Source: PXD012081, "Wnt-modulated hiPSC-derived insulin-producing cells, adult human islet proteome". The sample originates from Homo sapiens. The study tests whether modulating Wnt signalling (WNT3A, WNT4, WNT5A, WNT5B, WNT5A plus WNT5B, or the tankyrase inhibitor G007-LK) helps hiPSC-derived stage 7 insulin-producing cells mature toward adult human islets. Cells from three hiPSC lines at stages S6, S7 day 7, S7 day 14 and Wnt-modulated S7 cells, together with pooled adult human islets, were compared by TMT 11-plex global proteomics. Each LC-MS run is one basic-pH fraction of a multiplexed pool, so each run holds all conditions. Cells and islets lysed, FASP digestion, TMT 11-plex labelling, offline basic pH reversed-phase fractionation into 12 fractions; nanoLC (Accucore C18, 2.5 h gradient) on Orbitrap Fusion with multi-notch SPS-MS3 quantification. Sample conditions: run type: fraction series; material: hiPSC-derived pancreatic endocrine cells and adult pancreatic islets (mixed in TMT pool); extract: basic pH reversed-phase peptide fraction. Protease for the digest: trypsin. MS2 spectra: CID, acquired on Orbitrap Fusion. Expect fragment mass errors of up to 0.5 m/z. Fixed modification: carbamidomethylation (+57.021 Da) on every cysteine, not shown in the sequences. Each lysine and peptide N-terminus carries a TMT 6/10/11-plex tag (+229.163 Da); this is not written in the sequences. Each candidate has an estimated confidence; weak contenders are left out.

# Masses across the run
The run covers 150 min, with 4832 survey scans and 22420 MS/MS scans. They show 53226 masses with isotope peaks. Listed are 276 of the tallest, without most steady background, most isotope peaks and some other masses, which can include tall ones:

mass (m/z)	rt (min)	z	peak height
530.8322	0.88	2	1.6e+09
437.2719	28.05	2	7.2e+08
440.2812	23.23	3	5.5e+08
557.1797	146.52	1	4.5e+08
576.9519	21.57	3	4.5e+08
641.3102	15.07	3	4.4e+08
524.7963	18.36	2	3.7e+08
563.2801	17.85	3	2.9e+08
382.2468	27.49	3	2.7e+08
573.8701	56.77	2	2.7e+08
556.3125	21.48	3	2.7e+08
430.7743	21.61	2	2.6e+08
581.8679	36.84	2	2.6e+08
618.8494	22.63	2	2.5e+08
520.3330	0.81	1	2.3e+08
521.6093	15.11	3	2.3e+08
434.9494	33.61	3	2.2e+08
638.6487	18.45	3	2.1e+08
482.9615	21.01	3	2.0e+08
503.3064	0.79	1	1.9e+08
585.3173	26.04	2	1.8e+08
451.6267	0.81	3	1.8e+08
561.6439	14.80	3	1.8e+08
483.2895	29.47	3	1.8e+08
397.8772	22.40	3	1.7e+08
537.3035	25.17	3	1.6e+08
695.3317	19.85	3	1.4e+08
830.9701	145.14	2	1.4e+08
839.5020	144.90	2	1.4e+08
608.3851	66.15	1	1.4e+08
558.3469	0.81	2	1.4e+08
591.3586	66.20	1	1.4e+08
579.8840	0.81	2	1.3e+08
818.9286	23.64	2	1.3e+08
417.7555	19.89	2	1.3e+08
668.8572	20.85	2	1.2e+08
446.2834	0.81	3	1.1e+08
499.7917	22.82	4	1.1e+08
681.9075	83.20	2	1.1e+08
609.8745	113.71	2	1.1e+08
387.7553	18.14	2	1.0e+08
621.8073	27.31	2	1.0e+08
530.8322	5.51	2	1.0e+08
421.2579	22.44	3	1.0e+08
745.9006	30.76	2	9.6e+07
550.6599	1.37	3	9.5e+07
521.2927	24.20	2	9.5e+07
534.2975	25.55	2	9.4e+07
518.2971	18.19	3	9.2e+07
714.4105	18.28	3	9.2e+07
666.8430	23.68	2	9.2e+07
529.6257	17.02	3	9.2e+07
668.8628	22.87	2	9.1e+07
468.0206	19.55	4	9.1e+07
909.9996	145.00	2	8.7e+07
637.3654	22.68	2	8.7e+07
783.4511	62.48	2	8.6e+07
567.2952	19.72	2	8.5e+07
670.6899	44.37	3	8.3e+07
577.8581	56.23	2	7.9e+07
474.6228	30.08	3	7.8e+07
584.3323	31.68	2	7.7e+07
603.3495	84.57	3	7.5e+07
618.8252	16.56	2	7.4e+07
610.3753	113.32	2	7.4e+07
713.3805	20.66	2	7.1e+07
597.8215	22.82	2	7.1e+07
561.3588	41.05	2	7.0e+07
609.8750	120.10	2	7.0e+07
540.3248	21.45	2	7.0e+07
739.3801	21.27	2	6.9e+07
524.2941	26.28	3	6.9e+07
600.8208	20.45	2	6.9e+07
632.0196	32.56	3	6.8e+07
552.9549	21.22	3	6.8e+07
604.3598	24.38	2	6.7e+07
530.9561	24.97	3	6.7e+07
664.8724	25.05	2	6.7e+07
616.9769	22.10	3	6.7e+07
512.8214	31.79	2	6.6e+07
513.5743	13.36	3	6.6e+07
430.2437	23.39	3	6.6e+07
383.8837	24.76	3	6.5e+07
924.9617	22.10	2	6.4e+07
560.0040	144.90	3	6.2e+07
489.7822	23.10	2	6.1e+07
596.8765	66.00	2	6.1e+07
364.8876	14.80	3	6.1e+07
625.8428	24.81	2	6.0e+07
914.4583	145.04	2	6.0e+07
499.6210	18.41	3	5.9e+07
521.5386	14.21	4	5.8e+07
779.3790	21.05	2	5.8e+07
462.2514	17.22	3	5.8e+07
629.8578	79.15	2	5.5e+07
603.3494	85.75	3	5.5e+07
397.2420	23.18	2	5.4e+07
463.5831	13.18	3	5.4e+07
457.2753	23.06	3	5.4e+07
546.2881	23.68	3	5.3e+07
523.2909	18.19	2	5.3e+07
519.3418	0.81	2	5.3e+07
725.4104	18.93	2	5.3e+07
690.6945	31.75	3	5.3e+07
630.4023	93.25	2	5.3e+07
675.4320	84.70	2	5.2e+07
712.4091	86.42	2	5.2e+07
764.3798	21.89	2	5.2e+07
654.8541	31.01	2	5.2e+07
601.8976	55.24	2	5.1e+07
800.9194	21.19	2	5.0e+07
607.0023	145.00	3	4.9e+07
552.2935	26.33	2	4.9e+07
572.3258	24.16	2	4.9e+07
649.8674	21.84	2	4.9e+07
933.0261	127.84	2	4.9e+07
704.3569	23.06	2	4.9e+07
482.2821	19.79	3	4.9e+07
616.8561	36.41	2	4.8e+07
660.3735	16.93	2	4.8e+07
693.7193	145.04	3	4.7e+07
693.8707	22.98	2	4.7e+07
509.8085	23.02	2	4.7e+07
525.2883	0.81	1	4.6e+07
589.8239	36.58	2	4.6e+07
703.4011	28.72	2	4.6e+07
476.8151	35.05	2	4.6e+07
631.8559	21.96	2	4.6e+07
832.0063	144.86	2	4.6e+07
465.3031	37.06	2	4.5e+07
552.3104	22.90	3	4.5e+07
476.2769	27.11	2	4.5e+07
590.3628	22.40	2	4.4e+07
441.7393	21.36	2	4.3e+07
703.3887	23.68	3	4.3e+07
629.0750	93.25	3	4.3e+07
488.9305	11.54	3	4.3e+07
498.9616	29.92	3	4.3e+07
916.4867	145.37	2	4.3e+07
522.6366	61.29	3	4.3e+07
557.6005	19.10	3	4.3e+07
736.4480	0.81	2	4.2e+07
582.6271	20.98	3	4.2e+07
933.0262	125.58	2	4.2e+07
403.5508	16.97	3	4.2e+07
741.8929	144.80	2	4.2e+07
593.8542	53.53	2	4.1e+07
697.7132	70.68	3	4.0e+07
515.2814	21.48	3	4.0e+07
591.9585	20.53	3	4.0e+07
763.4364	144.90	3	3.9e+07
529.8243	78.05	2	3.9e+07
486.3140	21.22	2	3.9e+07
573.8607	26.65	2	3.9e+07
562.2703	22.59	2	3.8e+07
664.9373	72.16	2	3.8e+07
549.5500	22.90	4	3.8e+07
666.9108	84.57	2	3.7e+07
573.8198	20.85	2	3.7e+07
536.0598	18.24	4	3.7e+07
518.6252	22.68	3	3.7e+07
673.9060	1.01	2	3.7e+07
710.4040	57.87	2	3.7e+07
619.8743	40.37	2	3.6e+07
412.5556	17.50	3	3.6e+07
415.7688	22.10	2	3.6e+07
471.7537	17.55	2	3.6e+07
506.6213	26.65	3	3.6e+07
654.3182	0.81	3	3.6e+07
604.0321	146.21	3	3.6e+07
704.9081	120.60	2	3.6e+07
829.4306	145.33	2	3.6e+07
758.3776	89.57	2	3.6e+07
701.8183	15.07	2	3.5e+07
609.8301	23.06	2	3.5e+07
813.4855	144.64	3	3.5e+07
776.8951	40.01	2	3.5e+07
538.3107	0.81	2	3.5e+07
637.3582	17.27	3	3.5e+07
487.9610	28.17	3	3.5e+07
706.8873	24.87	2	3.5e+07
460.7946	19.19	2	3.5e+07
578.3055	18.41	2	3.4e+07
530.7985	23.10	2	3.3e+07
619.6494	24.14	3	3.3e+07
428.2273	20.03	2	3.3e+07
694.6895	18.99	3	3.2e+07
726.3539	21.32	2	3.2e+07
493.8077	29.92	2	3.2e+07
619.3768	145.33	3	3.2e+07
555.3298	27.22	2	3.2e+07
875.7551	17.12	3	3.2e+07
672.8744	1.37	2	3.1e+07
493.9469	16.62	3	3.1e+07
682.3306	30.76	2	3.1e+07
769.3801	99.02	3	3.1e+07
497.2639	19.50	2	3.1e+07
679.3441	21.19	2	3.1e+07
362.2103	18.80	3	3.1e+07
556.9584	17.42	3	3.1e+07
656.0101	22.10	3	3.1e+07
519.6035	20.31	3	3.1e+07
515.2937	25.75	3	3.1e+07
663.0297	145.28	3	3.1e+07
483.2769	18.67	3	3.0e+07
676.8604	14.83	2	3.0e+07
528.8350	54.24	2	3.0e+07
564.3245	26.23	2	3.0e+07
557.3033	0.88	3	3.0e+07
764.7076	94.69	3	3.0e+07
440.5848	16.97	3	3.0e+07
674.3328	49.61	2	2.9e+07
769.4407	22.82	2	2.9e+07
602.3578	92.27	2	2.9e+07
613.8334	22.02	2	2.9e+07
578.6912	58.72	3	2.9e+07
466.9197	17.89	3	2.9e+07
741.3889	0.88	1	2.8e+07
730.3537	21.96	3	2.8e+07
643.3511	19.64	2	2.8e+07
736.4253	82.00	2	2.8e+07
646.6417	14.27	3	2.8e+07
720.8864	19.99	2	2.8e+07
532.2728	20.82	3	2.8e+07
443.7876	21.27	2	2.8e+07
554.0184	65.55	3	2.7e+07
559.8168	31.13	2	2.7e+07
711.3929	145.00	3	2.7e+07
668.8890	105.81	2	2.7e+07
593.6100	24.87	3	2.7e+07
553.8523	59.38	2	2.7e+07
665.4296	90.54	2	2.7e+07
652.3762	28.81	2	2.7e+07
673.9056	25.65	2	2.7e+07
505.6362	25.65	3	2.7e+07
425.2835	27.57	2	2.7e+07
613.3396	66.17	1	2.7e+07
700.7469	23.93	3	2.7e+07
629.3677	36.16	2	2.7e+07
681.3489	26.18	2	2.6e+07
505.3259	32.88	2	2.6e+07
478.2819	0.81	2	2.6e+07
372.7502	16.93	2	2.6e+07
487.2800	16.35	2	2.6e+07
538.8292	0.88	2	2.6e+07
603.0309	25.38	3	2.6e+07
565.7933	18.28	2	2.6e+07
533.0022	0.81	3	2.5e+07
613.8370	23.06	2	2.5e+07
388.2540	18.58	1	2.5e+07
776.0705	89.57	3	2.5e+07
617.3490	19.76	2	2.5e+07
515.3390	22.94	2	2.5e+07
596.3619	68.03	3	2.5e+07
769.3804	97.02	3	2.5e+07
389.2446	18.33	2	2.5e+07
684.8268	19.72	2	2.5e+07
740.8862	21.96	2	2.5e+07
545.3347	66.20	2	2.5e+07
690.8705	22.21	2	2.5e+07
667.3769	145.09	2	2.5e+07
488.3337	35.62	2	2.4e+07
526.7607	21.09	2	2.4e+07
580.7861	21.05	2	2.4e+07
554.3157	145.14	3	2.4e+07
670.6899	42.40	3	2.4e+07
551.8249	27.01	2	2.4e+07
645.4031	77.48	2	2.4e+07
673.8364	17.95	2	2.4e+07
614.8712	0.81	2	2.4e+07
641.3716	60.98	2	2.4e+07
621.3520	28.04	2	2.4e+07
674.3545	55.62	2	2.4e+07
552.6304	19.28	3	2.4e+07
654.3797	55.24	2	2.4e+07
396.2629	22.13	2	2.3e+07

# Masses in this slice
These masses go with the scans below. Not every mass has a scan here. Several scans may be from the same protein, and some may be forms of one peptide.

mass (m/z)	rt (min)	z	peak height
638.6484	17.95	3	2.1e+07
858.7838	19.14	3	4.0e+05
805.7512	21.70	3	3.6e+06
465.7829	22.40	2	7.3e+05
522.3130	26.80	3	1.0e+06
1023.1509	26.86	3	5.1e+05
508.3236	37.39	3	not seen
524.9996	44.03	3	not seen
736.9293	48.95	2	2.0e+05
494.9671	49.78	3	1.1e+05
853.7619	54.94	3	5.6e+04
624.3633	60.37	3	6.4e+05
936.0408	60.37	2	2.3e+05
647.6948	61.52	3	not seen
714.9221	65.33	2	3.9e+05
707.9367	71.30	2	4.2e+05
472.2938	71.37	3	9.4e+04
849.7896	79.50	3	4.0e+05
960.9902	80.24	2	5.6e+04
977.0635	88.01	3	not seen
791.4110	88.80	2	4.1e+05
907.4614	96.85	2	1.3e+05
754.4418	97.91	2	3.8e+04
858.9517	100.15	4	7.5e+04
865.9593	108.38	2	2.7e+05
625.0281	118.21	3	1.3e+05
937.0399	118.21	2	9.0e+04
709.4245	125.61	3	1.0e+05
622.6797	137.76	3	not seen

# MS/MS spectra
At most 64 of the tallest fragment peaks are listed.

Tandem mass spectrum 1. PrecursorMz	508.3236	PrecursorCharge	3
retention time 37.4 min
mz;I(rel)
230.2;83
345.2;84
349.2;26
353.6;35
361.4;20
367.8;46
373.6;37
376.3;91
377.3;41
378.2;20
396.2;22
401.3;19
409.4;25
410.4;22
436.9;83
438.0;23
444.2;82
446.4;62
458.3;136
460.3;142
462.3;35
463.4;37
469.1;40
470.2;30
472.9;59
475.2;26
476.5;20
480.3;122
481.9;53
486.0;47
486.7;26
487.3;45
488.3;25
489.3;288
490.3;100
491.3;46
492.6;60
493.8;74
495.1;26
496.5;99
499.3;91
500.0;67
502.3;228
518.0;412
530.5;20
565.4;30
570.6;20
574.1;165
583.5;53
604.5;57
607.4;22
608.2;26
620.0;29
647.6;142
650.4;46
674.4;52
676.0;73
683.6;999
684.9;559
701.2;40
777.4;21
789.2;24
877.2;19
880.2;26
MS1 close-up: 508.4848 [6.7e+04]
Leading candidate: FKGQDLK
Probability: 0.99
From: RNA-binding protein 26 (RBM26, Q5T8P6)
Annotated peaks: b5^2+ (518.0) | y2 (489.3) | y6^2+ (574.1) | b4^2+ (460.3) | y2 isotope (490.3) | y1 (376.3) | y3 (604.5) | a1 (349.2)

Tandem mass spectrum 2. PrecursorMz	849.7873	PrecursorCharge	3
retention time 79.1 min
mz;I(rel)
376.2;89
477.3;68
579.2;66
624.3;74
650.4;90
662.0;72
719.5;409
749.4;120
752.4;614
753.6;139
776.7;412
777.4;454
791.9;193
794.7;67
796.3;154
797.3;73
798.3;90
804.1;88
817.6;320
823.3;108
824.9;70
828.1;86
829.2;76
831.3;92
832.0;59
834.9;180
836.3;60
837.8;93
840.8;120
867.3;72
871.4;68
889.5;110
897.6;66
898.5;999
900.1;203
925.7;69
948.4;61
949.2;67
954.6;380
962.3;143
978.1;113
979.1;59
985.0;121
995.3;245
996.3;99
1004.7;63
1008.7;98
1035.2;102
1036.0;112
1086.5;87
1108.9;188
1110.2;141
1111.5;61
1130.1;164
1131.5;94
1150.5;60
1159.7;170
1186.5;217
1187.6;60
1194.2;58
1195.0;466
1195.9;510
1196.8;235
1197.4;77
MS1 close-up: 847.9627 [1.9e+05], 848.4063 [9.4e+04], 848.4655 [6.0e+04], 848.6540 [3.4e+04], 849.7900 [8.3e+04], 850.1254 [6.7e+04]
Leading candidate: TFTAVSEKDDQDGAFTK
Probability: 0.99
From: Bleomycin hydrolase (BLMH, Q13867)
Annotated peaks: b12^2+ (898.5) | y5 (752.4) | b10^2+ (777.4) | b9^2+ (719.5) | y7 (995.3) | y12^2+ (900.1) | y10^2+ (791.9) | y16^2+ (1108.9) | b14^2+ (962.3) | y8 (1110.2) | y14^2+ (985.0) | b5 (749.4) | b11^2+ (840.8) | b15^2+ or y15^2+ (1036.0) | b12-H2O^2+ (889.5) | y7 isotope (996.3) | b4 (650.4) | y1 (376.2) | b16^2+ (1086.5) | y3 (624.3) | b8^2+ (662.0) | y6 (867.3) | y2 (477.3) | b3 (579.2) | b6 (836.3)

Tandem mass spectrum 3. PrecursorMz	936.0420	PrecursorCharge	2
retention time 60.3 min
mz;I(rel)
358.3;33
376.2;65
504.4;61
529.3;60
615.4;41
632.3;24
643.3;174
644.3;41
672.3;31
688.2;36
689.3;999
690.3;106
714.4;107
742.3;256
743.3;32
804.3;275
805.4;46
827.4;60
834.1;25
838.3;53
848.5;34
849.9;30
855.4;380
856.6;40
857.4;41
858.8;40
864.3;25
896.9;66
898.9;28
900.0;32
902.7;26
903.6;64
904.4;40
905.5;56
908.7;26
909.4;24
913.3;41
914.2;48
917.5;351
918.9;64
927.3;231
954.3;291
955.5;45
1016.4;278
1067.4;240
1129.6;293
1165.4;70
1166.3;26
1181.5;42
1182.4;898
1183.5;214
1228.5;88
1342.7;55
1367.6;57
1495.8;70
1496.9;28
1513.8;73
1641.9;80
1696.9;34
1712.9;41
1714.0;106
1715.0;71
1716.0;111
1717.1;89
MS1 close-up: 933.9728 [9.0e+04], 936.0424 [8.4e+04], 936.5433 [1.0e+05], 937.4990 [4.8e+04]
Leading candidate: GAGNNVLVIDGQQK
Probability: 0.99
From: Zinc finger MYM-type protein 2 (ZMYM2, Q9UBW7)
Annotated peaks: y4 (689.3) | b10 (1182.4) | b7 (855.4) | y6 (917.5) | y8 (1129.6) | b8 (954.3) | y7 (1016.4) | y5 (804.3) | b6 (742.3) | b9 (1067.4) | precursor-H2O^2+ (927.3) | b10 isotope (1183.5) | b5 (643.3) | a6 (714.4) | y4 isotope (690.3) | y9 (1228.5) | y12 (1513.8) | y1 (376.2) | y2 (504.4) | a7 (827.4) | b4 (529.3) | b12 (1367.6) | y10 (1342.7) | b7-NH3 (838.3) | y5 isotope (805.4) | b8 isotope (955.5) | b5 isotope (644.3) | b6 isotope (743.3) | y3 (632.3)

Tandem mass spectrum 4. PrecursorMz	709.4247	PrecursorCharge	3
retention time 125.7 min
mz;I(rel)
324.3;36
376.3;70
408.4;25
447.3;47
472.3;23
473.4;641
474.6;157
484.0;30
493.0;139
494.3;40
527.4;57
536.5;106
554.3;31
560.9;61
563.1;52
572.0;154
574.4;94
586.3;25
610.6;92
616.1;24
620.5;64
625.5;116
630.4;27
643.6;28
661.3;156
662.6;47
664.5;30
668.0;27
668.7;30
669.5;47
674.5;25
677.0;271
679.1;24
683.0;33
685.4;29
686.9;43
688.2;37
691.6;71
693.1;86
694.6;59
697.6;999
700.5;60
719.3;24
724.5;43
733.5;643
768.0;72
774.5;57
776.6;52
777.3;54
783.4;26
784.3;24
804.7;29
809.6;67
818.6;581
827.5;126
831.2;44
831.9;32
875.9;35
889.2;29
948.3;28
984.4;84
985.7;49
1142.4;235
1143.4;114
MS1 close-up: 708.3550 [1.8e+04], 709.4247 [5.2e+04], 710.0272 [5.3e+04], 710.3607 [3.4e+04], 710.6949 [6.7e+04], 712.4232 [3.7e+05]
Leading candidate: LLASQGSQGAPLLSTPK
Probability: 0.99
From: Kinesin-like protein KIF22 (KIF22, Q14807)
Annotated peaks: b13^2+ (733.5) | y2 (473.4) | b15-H2O^2+ (818.6) | b12^2+ (677.0) | b10 (1142.4) | y4 (661.3) | b10^2+ (572.0) | y7^2+ (493.0) | b10 isotope (1143.4) | b9^2+ (536.5) | y3 (574.4) | y12^2+ (693.1) | y7 (984.4) | y1 (376.3) | y5 (774.5) | y11^2+ (664.5)

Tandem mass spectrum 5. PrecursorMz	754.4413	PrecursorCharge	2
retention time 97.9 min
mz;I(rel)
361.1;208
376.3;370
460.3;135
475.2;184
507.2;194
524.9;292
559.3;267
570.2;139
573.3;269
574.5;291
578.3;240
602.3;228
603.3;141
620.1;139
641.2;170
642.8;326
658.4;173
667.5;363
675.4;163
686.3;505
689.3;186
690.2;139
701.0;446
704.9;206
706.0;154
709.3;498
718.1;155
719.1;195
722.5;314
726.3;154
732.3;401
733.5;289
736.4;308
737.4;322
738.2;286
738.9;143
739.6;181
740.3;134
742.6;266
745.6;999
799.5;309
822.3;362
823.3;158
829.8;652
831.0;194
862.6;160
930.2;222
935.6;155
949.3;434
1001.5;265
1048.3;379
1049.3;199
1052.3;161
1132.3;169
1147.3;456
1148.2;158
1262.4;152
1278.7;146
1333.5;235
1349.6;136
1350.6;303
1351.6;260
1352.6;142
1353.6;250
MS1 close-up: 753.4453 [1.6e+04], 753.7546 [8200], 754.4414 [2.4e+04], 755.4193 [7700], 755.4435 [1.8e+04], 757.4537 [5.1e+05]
Leading candidate: TQNIIMAMK
Probability: 0.99
From: Protein unc-13 homolog B (UNC13B, O14795)
Annotated peaks: precursor-H2O^2+ (745.6) | b4 (686.3) | y4 (709.3) | y1 (376.3) | y5 (822.3) | b5 (799.5) | b3 (573.3) | b7 (1001.5) | y3 (578.3) | y2 (507.2) | y5 isotope (823.3) | y6 (935.6)

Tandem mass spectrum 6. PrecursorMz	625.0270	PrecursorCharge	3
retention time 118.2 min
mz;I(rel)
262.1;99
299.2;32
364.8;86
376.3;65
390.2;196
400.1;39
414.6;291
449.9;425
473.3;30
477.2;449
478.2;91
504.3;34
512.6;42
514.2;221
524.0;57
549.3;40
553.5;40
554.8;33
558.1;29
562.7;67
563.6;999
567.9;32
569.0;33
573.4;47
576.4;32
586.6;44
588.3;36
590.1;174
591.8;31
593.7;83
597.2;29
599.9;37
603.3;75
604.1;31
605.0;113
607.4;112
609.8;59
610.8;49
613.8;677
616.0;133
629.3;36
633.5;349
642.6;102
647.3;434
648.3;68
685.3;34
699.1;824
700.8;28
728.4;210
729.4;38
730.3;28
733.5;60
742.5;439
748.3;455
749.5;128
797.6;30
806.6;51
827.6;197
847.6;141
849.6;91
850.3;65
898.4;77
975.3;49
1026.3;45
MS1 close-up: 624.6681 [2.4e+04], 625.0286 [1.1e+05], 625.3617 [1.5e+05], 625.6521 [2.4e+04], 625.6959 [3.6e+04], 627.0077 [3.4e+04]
Leading candidate: ISQAVVAQVTGISQSR
Probability: 0.99
From: Homeobox-containing protein 1 (HMBOX1, Q6NT76)
Annotated peaks: b9^2+ (563.6) | b12^2+ (699.1) | b10^2+ (613.8) | y7 (748.3) | y4 (477.2) | b13^2+ (742.5) | y6 (647.3) | b7^2+ (449.9) | b11-H2O^2+ (633.5) | b8^2+ (514.2) | b5 (728.4) | b6 (827.6) | y3 (390.2) | y5 (590.1) | y8 (847.6) | b10-H2O^2+ (605.0) | b11^2+ (642.6) | y2 (262.1) | y4 isotope (478.2) | b5^2+ (364.8) | b7 (898.4) | y6 isotope (648.3) | y10^2+ (524.0) | b14^2+ (806.6) | b5 isotope (729.4)

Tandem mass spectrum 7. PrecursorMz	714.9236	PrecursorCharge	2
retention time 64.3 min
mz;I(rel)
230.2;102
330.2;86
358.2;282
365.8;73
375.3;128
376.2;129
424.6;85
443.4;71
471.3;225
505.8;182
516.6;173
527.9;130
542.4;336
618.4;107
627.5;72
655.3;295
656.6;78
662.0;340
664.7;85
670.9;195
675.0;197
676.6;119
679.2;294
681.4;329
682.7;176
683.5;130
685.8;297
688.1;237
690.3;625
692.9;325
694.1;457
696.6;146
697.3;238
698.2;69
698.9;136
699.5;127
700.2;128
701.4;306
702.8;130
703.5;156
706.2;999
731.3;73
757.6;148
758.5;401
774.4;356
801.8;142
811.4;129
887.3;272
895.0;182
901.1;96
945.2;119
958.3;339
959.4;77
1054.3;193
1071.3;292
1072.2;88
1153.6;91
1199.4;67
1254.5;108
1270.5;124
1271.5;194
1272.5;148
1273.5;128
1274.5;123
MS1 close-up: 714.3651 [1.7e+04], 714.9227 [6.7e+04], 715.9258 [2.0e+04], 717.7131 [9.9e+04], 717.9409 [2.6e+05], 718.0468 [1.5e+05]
Leading candidate: QLAIGVNEVTR
Probability: 0.99
From: Ribonuclease P protein subunit p38 (RPP38, P78345)
Annotated peaks: precursor-H2O^2+ (706.2) | y7 (774.4) | y9 (958.3) | b3 (542.4) | b4 (655.3) | y10 (1071.3) | b1 (358.2) | y8 (887.3) | b2 (471.3) | b6 (811.4) | y6-NH3 (700.2) | y3 (375.3) | b10 (1254.5) | y5 (618.4) | b9 (1153.6) | y10 isotope (1072.2) | a1 (330.2) | y9 isotope (959.4) | a4 (627.5) | a2 (443.4)

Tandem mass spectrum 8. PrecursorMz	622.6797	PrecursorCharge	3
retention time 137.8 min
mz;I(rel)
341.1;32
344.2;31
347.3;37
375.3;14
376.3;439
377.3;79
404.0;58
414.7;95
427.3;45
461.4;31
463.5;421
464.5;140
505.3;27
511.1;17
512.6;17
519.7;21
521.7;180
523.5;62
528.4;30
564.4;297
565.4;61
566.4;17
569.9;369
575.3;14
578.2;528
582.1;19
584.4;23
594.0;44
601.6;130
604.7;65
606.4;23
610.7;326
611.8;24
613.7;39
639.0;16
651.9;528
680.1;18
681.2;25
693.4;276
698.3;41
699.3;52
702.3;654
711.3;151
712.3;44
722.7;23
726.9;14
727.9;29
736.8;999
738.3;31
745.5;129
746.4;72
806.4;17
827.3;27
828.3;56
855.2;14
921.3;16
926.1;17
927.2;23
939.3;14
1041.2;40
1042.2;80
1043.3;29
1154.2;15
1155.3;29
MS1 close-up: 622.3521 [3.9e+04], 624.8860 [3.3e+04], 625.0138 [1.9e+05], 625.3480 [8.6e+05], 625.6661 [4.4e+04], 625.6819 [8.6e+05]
Leading candidate: GN[Deamidated]PTVEVDLFTSK
Probability: 0.95
From: Alpha-enolase (ENO1, P06733)
Annotated peaks: b12-H2O^2+ (736.8) | b11^2+ (702.3) | b9^2+ (578.2) | b10^2+ (651.9) | y1 (376.3) | y2 (463.5) | y3 (564.4) | b11-H2O^2+ or y4-H2O (693.4) | b8^2+ (521.7) | y4 (711.3) | b6^2+ (414.7) | y1 isotope (377.3) | y3 isotope (565.4) | b6 (828.3) | b5 (699.3) | y4 isotope (712.3) | y8^2+ (584.4) | y7^2+ (519.7)

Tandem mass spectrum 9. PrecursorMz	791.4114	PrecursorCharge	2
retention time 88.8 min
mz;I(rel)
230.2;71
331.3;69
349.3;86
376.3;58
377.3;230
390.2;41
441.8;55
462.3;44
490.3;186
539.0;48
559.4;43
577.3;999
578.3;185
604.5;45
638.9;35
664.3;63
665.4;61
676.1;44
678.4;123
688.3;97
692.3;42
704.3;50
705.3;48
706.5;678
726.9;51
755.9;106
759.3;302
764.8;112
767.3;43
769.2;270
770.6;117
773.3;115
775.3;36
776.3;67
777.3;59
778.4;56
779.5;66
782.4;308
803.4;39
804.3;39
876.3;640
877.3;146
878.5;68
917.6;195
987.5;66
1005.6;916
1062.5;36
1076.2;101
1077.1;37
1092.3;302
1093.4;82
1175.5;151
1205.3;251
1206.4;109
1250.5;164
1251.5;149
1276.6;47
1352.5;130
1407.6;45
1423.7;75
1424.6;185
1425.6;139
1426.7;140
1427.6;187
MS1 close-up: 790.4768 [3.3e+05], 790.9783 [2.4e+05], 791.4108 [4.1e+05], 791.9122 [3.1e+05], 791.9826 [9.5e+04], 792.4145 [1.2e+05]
Leading candidate: FLSEPSDAVTMR
Probability: 0.99
From: Netrin receptor DCC (DCC, P43146)
Annotated peaks: y5 or b3 (577.3) | y9 or b7 (1005.6) | b4 (706.5) | y8 (876.3) | precursor-H2O^2+ (782.4) | y10 (1092.3) | b1 (377.3) | b2 (490.3) | b9 (1175.5) | y8 isotope (877.3) | a4 (678.4) | b4-H2O (688.3) | a1 (349.3) | y10 isotope (1093.4) | y7 (779.5) | b10 (1276.6) | b11 (1407.6) | a2 (462.3) | y6 (692.3) | b5 (803.4)

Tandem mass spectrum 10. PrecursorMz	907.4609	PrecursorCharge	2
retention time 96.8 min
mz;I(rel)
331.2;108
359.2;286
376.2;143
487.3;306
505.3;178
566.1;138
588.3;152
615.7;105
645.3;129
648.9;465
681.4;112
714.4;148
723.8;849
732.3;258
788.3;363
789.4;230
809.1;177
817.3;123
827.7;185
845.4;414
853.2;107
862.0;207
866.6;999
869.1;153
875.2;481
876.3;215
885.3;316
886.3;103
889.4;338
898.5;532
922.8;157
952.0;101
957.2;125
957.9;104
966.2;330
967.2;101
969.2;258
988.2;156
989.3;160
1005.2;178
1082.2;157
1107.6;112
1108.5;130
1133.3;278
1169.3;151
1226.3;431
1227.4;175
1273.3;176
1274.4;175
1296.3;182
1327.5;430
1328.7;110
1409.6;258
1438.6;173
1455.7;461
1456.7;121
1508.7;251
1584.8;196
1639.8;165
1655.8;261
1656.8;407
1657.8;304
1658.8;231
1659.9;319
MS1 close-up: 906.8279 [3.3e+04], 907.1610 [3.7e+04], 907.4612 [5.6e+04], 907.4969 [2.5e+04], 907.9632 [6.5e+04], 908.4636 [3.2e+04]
Leading candidate: EQTGSICQYLVMR
Probability: 0.99
From: Patatin-like phospholipase domain-containing protein 2 (PNPLA2, Q96AD5)
Annotated peaks: precursor-H2O^2+ (898.5) | y12 (1455.7) | y10 (1226.3) | y11 (1327.5) | b6 (845.4) | b2 (487.3) | b1 (359.2) | b8 (1133.3) | b10 (1409.6) | b5 (732.3) | y7 (969.2) | b11 (1508.7) | b9 (1296.3) | b7 (1005.2) | y6 (809.1) | y10 isotope (1227.4) | y12-NH3 (1438.6) | b12 (1639.8) | y8 (1082.2) | b3 (588.3) | y9 (1169.3) | b5-H2O (714.4) | b4 (645.3) | y12 isotope (1456.7) | y5 (681.4) | a1 (331.2)

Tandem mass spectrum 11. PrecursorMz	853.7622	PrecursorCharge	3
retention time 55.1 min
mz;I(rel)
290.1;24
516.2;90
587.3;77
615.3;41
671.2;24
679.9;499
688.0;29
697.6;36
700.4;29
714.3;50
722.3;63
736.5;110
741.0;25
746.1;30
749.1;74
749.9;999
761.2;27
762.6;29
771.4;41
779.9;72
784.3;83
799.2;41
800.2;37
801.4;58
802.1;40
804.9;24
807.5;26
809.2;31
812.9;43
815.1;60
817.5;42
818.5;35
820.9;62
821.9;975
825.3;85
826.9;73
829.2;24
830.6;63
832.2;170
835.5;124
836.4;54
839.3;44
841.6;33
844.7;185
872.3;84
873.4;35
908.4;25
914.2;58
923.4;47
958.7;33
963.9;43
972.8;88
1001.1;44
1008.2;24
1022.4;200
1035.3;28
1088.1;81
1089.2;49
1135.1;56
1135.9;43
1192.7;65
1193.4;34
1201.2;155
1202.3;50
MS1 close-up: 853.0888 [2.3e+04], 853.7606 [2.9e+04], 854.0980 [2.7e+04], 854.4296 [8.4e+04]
Leading candidate: SRQPSGAGLCDISEGTVVPEDR
Probability: 0.90
From: Syntaxin-binding protein 5 (STXBP5, Q5T5C0)
Annotated peaks: b11^2+ (679.9) | b18^2+ (1022.4) | b14^2+ (844.7) | y11 (1201.2) | b14-H2O^2+ (835.5) | b12^2+ (736.5) | y4 (516.2) | b17^2+ (972.8) | b6-NH3 (825.3) | y8 (872.3) | y10 (1088.1) | b13^2+ (779.9) | y11 isotope (1202.3) | y10 isotope (1089.2) | y8 isotope (873.4)

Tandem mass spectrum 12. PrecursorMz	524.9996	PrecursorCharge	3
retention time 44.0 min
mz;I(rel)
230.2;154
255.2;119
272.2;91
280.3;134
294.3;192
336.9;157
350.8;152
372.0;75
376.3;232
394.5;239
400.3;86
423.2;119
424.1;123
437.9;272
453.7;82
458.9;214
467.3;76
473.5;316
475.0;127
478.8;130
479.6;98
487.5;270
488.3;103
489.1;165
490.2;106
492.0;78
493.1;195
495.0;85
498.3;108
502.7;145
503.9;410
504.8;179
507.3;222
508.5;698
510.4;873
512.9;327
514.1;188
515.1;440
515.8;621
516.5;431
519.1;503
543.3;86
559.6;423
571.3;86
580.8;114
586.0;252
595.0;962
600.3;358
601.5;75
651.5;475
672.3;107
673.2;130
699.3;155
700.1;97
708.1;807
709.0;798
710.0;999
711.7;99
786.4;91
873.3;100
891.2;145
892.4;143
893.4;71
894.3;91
Leading candidate: KISSVGSALPR
Probability: 0.99
From: Type 2 phosphatidylinositol 4,5-bisphosphate 4-phosphatase (PIP4P2, Q8N4L2)
Annotated peaks: b8^2+ (595.0) | b6^2+ (515.8) | precursor-H2O^3+ (519.1) | b9^2+ (651.5) | b7^2+ or a1 (559.6) | y6 (600.3) | b5^2+ (487.5) | b1^2+ (294.3) | y7 (699.3) | y2-NH3 (255.2) | y9 (873.3) | y2 or y5^2+ (272.2) | y8 (786.4) | y5 (543.3) | y6 isotope (601.5)

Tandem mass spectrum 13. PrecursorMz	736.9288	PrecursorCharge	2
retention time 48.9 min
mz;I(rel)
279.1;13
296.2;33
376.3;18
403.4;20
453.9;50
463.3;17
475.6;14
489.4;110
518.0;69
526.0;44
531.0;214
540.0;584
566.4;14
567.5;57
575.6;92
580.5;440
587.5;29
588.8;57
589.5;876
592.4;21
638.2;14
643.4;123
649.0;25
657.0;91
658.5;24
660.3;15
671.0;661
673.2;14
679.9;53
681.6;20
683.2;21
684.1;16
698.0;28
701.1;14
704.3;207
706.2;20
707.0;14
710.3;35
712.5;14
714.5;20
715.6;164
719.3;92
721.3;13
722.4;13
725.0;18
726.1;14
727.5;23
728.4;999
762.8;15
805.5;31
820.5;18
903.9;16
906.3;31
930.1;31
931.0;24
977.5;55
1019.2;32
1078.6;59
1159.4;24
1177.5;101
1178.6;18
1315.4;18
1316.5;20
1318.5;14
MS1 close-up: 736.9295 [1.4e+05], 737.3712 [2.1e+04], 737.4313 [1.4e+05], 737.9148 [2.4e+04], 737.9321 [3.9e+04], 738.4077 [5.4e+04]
Leading candidate: KAFTATVYN
Probability: 0.99
From: Kinetochore protein Spc25 (SPC25, Q9HBM1)
Annotated peaks: b7^2+ (589.5) | b8^2+ (671.0) | b6^2+ (540.0) | b7-H2O^2+ (580.5) | b6-H2O^2+ (531.0) | b5^2+ (489.4) | b7 (1177.5) | b6 (1078.6) | b5 (977.5) | y2 (296.2) | b3 (805.5) | b1 (587.5) | b2 (658.5) | b7 isotope (1178.6)

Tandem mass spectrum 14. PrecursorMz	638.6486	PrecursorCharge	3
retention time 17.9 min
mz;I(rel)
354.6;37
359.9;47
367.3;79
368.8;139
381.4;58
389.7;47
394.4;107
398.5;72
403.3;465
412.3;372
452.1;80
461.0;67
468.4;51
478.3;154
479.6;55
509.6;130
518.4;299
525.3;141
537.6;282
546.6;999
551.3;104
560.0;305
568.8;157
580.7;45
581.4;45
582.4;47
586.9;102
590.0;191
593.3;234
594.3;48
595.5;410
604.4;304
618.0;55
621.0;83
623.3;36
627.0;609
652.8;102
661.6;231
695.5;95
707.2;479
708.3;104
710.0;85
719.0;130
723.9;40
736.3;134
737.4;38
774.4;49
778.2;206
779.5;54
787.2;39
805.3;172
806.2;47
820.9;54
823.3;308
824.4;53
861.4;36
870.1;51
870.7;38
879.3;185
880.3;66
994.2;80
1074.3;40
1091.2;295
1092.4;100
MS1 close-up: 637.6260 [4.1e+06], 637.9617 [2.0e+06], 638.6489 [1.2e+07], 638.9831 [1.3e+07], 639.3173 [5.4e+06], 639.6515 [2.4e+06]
Leading candidate: HTGPNSPDTANDGFVR
Probability: 0.99
From: Heterogeneous nuclear ribonucleoprotein H (HNRNPH1, P31943) (or a close relative)
Annotated peaks: y10^2+ (546.6) | y6 (707.2) | b6^2+ (412.3) | b6 (823.3) | b10^2+ (604.4) | b8^2+ (518.4) | y5 (593.3) | b11^2+ (661.6) | y7 (778.2) | y11^2+ (590.0) | y8 (879.3) | b6-H2O (805.3) | b9^2+ (568.8) | y4 (478.3) | b3 (525.3) | b5^2+ (368.8) | b5 (736.3) | b8-NH3^2+ or b8-H2O^2+ (509.6) | b12^2+ (719.0) | y6 isotope (708.3) | y13^2+ (695.5) | y8 isotope (880.3) | b14^2+ (820.9) | b6 isotope (824.4) | y15^2+ (774.4) | y5 isotope (594.3) | y7^2+ (389.7) | y14^2+ (723.9) | b5 isotope (737.4)

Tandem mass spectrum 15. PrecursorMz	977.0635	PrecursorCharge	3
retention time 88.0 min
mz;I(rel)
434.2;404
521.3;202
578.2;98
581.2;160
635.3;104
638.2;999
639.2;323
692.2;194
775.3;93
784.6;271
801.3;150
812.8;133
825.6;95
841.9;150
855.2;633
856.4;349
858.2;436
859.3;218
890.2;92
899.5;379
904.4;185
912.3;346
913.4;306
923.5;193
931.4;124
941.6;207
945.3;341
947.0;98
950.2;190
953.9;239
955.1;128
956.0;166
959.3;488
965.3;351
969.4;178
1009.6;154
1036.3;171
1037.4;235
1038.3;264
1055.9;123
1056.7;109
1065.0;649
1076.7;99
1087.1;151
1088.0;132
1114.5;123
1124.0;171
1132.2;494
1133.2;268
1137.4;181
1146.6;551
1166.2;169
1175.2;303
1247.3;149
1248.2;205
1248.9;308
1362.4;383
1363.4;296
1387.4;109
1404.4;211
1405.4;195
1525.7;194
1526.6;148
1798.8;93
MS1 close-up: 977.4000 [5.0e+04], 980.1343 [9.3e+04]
Leading candidate: GAYGGGYGGYDDYN[Ammonia-loss]GYNDGYGFGSDR
Probability: 0.55
Close rivals: GAYGGGYGGYDDYNGYN[Ammonia-loss]DGYGFGSDR, 0.15
Too few site-determining ions to place the modification firmly.
From: Heterogeneous nuclear ribonucleoprotein H (HNRNPH1, P31943), if the peptide is right
Annotated peaks (first sequence): y6 (638.2) | b19^2+ (1065.0) | b7 (855.2) | b20^2+ (1146.6) | b10 (1132.2) | y8 (858.2) | y4 (434.2) | b12 (1362.4) | y16^2+ (899.5) | b7 isotope (856.4) | b8 (912.3) | y6 isotope (639.2) | b22^2+ (1248.9) | b21^2+ (1175.2) | b12 isotope (1363.4) | y14^2+ (784.6) | b10 isotope (1133.2) | y19^2+ (1038.3) | y8 isotope (859.3) | y13 (1404.4) | y13 isotope (1405.4) | b6 (692.2) | b20-H2O^2+ (1137.4) | b9 (969.4) | b18^2+ (1036.3) | y18^2+ (1009.6) | y15^2+ (841.9) | y7 (801.3) | b11 (1247.3) | b19-H2O^2+ (1055.9) | b5 (635.3) | b4 (578.2) | y14-H2O^2+ (775.3) | y16-H2O^2+ (890.2)

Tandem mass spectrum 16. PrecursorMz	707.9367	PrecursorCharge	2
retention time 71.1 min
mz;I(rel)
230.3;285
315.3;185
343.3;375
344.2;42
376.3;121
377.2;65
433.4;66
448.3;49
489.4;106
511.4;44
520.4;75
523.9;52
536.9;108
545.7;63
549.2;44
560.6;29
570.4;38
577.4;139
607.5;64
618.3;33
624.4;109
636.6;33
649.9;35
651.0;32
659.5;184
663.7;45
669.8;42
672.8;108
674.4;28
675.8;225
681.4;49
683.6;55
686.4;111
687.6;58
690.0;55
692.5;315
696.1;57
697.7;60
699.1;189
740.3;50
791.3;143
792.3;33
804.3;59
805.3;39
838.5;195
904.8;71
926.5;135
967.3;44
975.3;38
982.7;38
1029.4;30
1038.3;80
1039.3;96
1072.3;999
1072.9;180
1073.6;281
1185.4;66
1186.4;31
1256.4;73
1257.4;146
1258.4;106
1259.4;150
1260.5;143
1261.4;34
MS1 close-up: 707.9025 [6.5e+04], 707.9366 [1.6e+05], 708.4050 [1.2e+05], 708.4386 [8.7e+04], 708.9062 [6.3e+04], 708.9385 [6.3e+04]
Leading candidate: IPALSPSSGK
Probability: 0.99
From: Sickle tail protein homolog (KIAA1217, Q5T5P2)
Annotated peaks: y9 (1072.3) | b1 (343.3) | precursor-H2O^2+ (699.1) | a1 (315.3) | y6 (791.3) | y1 (376.3) | y5-H2O (686.4) | b4 (624.4) | y9^2+ (536.9) | y3 (520.4) | y2 (433.4) | y4 (607.5) | y5-H2O isotope (687.6) | b3 (511.4) | b8 (982.7) | y6 isotope (792.3)

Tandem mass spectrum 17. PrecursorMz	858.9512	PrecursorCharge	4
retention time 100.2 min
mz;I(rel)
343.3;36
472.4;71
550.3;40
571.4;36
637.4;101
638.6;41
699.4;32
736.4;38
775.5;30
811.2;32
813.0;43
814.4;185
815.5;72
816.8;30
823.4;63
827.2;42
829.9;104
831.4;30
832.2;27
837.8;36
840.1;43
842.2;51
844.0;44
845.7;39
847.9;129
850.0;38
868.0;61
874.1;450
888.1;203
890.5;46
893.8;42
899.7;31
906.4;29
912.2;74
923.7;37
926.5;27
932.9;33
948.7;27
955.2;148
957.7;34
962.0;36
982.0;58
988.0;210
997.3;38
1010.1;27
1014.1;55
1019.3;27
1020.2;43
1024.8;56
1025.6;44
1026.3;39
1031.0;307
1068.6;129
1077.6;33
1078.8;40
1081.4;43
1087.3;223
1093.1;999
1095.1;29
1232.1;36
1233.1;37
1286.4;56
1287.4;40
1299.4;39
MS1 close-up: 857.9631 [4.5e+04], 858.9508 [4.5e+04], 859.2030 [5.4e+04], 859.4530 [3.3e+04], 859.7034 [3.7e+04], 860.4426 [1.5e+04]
Leading candidate: unassigned

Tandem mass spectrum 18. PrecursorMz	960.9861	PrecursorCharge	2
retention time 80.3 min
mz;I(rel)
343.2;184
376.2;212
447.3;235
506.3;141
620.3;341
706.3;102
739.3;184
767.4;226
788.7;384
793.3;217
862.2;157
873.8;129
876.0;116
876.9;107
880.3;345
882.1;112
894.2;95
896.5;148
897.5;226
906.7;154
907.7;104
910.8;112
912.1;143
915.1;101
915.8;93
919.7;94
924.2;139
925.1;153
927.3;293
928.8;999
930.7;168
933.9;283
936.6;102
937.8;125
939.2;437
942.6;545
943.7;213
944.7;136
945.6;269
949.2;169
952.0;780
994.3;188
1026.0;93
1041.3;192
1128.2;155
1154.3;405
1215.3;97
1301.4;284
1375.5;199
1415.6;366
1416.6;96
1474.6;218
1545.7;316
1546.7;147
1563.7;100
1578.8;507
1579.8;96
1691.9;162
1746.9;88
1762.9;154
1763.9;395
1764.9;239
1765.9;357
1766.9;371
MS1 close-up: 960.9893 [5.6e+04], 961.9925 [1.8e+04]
Leading candidate: LYNFCNSSCVAK
Probability: 0.99
From: Zinc finger MYM-type protein 2 (ZMYM2, Q9UBW7)
Annotated peaks: precursor-H2O^2+ (952.0) | y11 (1578.8) | y8 (1154.3) | y10 (1415.6) | y6 (880.3) | b3 (620.3) | b11 (1545.7) | b5 (927.3) | y9 (1301.4) | y2 (447.3) | b4 (767.4) | b10 (1474.6) | y5 (793.3) | y1 (376.2) | b9 (1375.5) | b6 (1041.3) | y7 (994.3) | b1 (343.2) | a4 (739.3) | b11 isotope (1546.7) | b2 (506.3) | y4 (706.3) | y10 isotope (1416.6) | y11 isotope (1579.8)

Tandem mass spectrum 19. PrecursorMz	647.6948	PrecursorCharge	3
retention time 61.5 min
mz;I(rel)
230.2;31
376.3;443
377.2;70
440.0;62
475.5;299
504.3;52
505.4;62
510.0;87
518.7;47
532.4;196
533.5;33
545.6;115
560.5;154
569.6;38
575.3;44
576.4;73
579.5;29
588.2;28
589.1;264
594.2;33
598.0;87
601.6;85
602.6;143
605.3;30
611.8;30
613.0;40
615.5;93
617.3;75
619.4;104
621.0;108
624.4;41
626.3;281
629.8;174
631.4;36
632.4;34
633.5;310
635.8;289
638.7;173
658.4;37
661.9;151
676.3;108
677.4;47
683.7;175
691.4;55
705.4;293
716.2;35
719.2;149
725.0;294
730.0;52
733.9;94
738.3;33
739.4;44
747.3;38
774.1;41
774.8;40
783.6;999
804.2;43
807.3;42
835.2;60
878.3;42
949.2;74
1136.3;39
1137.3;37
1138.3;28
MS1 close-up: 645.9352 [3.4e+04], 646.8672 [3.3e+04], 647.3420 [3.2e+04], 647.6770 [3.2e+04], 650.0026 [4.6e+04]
Leading candidate: YSVEVAASTGAGSGVK
Probability: 0.99
From: Roundabout homolog 1 (ROBO1, Q9Y6N7)
Annotated peaks: b15^2+ (783.6) | y1 (376.3) | b11^2+ (633.5) | y2 or b7^2+ (475.5) | b14-H2O^2+ (725.0) | b13^2+ (705.4) | b10-H2O^2+ (589.1) | y3 (532.4) | b9-H2O^2+ (560.5) | b12^2+ (661.9) | y5 (676.3) | y4 (619.4) | b14^2+ (733.9) | b8-H2O^2+ (510.0) | b10^2+ (598.0) | y12^2+ (617.3) | y1 isotope (377.2) | y5 isotope (677.4) | b6 (878.3) | b11-H2O^2+ (624.4) | y5-H2O (658.4) | y3 isotope (533.5) | b3 (579.5)

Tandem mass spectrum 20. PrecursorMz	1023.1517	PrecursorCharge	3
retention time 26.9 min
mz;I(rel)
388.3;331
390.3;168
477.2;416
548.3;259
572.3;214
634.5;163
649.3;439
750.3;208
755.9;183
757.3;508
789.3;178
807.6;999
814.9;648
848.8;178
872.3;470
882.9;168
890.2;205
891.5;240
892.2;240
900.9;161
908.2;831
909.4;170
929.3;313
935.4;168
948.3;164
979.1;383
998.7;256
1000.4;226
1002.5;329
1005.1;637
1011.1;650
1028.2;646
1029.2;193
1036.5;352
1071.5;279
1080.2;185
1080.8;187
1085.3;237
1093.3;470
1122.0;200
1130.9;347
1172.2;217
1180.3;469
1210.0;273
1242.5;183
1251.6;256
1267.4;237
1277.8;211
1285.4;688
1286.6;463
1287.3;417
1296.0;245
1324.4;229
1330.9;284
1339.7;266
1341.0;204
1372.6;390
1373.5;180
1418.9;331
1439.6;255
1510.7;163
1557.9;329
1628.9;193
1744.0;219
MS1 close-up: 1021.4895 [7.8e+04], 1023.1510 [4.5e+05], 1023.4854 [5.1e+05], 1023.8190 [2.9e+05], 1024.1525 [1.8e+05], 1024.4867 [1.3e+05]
Leading candidate: SAPSGQN[Deamidated]GVGSLSGQADGSSGGATGTTASGTGR
Probability: 0.90
From: Forkhead box protein P4 (FOXP4, Q8IVH2)
Annotated peaks: y9 (807.6) | y10 (908.2) | b12 (1285.4) | b16^2+ (814.9) | b9 (1028.2) | b6 (757.3) | b7 or b17^2+ (872.3) | y13 (1093.3) | y14 (1180.3) | b12 isotope (1286.6) | y7 (649.3) | y5 (477.2) | b13 (1372.6) | y11 or b20-H2O^2+ (979.1) | y12 (1036.5) | b24^2+ (1130.9) | b31^2+ (1418.9) | b2 (388.3) | b15 (1557.9) | b8 (929.3) | b23-H2O^2+ (1071.5) | b26^2+ (1210.0) | b29^2+ (1339.7) | y6 (548.3) | b27-H2O^2+ (1251.6) | y17 (1439.6) | b28^2+ (1296.0) | y21^2+ or b18-H2O^2+ (892.2) | y15 (1267.4) | b10 (1085.3) | y16 (1324.4) | a9 (1000.4) | b11 (1172.2) | b4 (572.3) | y8 (750.3) | y10-H2O (890.2) | y31^2+ (1341.0) | b24-H2O^2+ (1122.0) | b9 isotope (1029.2) | b16 (1628.9) | b23^2+ (1080.8) | y18^2+ (755.9) | b13 isotope (1373.5) | y9-H2O (789.3) | y20^2+ (848.8) | y10 isotope (909.4) | b19-H2O^2+ (935.4) | y21-H2O^2+ (882.9) | y4 (390.3) | y22^2+ (948.3) | y15^2+ (634.5) | y18 (1510.7) | b18^2+ (900.9)

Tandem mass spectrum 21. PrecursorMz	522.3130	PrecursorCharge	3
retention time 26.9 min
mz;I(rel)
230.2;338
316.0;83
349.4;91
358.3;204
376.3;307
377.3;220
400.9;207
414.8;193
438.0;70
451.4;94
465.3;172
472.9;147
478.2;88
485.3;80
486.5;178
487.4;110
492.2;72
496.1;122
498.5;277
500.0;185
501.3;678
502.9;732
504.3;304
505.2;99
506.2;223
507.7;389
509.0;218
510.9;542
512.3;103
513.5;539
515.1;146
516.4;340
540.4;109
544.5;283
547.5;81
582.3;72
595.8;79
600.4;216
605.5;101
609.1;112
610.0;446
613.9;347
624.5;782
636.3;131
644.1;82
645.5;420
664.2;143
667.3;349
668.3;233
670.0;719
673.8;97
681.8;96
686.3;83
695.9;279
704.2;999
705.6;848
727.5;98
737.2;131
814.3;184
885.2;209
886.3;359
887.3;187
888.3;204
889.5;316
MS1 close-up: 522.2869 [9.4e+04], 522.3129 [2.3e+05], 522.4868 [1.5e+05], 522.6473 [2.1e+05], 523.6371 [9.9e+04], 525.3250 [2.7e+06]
Leading candidate: KAGITSAMATR
Probability: 0.99
From: Protein unc-13 homolog B (UNC13B, O14795)
Annotated peaks: b8^2+ (610.0) | b9^2+ (645.5) | precursor-H2O^3+ (516.4) | b7^2+ (544.5) | b10^2+ (695.9) | b6^2+ (509.0) | b3^2+ (358.3) | b4^2+ (414.8) | b6-H2O^2+ (500.0) | b5^2+ (465.3) | y6 (636.3) | y7 (737.2) | y4 (478.2)

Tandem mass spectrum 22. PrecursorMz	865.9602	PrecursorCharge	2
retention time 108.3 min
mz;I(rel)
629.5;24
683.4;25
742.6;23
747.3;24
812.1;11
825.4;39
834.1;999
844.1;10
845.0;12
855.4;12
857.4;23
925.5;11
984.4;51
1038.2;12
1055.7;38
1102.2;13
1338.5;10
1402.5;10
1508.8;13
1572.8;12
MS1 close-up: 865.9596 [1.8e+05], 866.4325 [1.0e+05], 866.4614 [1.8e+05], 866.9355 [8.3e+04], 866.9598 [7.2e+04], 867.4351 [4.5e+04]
Leading candidate: VGNEIIEAPM[Oxidation]AWR
Probability: 0.75
Close rivals: VGNEIIEAP[Oxidation]MAWR, 0.15
Too few site-determining ions to place the modification firmly.
From: Glycine amidinotransferase, mitochondrial (GATM, P50440)
Annotated peaks (first sequence): b7 (984.4) | b8 (1055.7) | y6 (747.3) | b4 (629.5) | b5 (742.6) | b6 (855.4)

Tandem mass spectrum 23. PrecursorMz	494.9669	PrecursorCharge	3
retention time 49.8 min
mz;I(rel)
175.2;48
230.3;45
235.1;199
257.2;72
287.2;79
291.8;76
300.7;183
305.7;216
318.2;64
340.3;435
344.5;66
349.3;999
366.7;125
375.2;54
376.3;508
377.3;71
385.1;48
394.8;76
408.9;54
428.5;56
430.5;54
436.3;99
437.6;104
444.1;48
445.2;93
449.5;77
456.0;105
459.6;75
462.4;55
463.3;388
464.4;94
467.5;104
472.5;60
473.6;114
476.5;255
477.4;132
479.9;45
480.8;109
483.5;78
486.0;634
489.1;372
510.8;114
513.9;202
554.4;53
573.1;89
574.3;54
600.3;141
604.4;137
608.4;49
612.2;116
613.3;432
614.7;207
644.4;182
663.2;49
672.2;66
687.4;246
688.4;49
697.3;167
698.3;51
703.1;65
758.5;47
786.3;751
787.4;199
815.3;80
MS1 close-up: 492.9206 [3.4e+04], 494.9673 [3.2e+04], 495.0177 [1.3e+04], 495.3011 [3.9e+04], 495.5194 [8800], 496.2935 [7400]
Leading candidate: VIGMGVPHSK
Probability: 0.95
From: Mitochondrial outer membrane protein SLC25A46 (SLC25A46, Q96AG3)
Annotated peaks: y4^2+ (349.3) | b6 (786.3) | y1 (376.3) | y2 (463.3) | precursor-H2O^3+ (489.1) | b5 (687.4) | b6 isotope (787.4) | y3^2+ (300.7) | y4 (697.3) | y3 (600.3) | b4-H2O (612.2) | b8^2+ (510.8) | y2 isotope (464.4) | y2-H2O (445.2) | y1 isotope (377.3) | b9^2+ (554.4) | y4 isotope (698.3) | b5 isotope (688.4)

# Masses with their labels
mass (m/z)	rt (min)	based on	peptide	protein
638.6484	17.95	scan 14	HTGPNSPDTANDGFVR	HNRNPH1 (or a close relative)
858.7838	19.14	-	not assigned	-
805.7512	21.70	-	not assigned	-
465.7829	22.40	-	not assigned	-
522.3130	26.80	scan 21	KAGITSAMATR	UNC13B
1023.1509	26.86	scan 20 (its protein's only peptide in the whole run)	SAPSGQN[Deamidated]GVGSLSGQADGSSGGATGTTASGTGR	FOXP4 (rests on one peptide)
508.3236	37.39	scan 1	FKGQDLK	RBM26
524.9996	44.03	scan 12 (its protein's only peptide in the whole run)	KISSVGSALPR	PIP4P2 (rests on one peptide)
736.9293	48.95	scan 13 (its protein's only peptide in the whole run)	KAFTATVYN	SPC25 (rests on one peptide)
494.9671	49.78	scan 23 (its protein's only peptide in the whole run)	VIGMGVPHSK	SLC25A46 (rests on one peptide)
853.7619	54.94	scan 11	SRQPSGAGLCDISEGTVVPEDR	STXBP5
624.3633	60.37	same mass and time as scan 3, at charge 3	GAGNNVLVIDGQQK	ZMYM2
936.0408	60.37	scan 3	GAGNNVLVIDGQQK	ZMYM2
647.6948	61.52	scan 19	YSVEVAASTGAGSGVK	ROBO1
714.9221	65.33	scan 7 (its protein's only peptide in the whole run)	QLAIGVNEVTR	RPP38 (rests on one peptide)
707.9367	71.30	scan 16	IPALSPSSGK	KIAA1217
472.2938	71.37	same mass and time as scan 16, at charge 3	IPALSPSSGK	KIAA1217
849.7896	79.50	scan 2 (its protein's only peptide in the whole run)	TFTAVSEKDDQDGAFTK	BLMH (rests on one peptide)
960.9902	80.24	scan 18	LYNFCNSSCVAK	ZMYM2
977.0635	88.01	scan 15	GAYGGGYGGYDDYN[Ammonia-loss]GYNDGYGFGSDR (uncertain)	HNRNPH1, if the peptide is right
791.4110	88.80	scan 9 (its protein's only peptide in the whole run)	FLSEPSDAVTMR	DCC (rests on one peptide)
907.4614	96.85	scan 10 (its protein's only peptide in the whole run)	EQTGSICQYLVMR	PNPLA2 (rests on one peptide)
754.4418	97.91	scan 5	TQNIIMAMK	UNC13B
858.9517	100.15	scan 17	not assigned	-
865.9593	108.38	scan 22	VGNEIIEAPM[Oxidation]AWR (site uncertain)	GATM
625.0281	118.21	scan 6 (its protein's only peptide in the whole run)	ISQAVVAQVTGISQSR	HMBOX1 (rests on one peptide)
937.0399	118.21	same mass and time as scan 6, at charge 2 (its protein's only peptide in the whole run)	ISQAVVAQVTGISQSR	HMBOX1 (rests on one peptide)
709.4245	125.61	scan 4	LLASQGSQGAPLLSTPK	KIF22
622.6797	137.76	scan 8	GN[Deamidated]PTVEVDLFTSK	ENO1

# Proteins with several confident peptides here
- Scans 3 and 18: 2 peptides of Zinc finger MYM-type protein 2 (ZMYM2, Q9UBW7). These scans cover residues 478-491 and 604-615 of its 1377 residues.
- Scans 5 and 21: 2 peptides of Protein unc-13 homolog B (UNC13B, O14795). These scans cover residues 438-448 and 544-552 of its 1591 residues.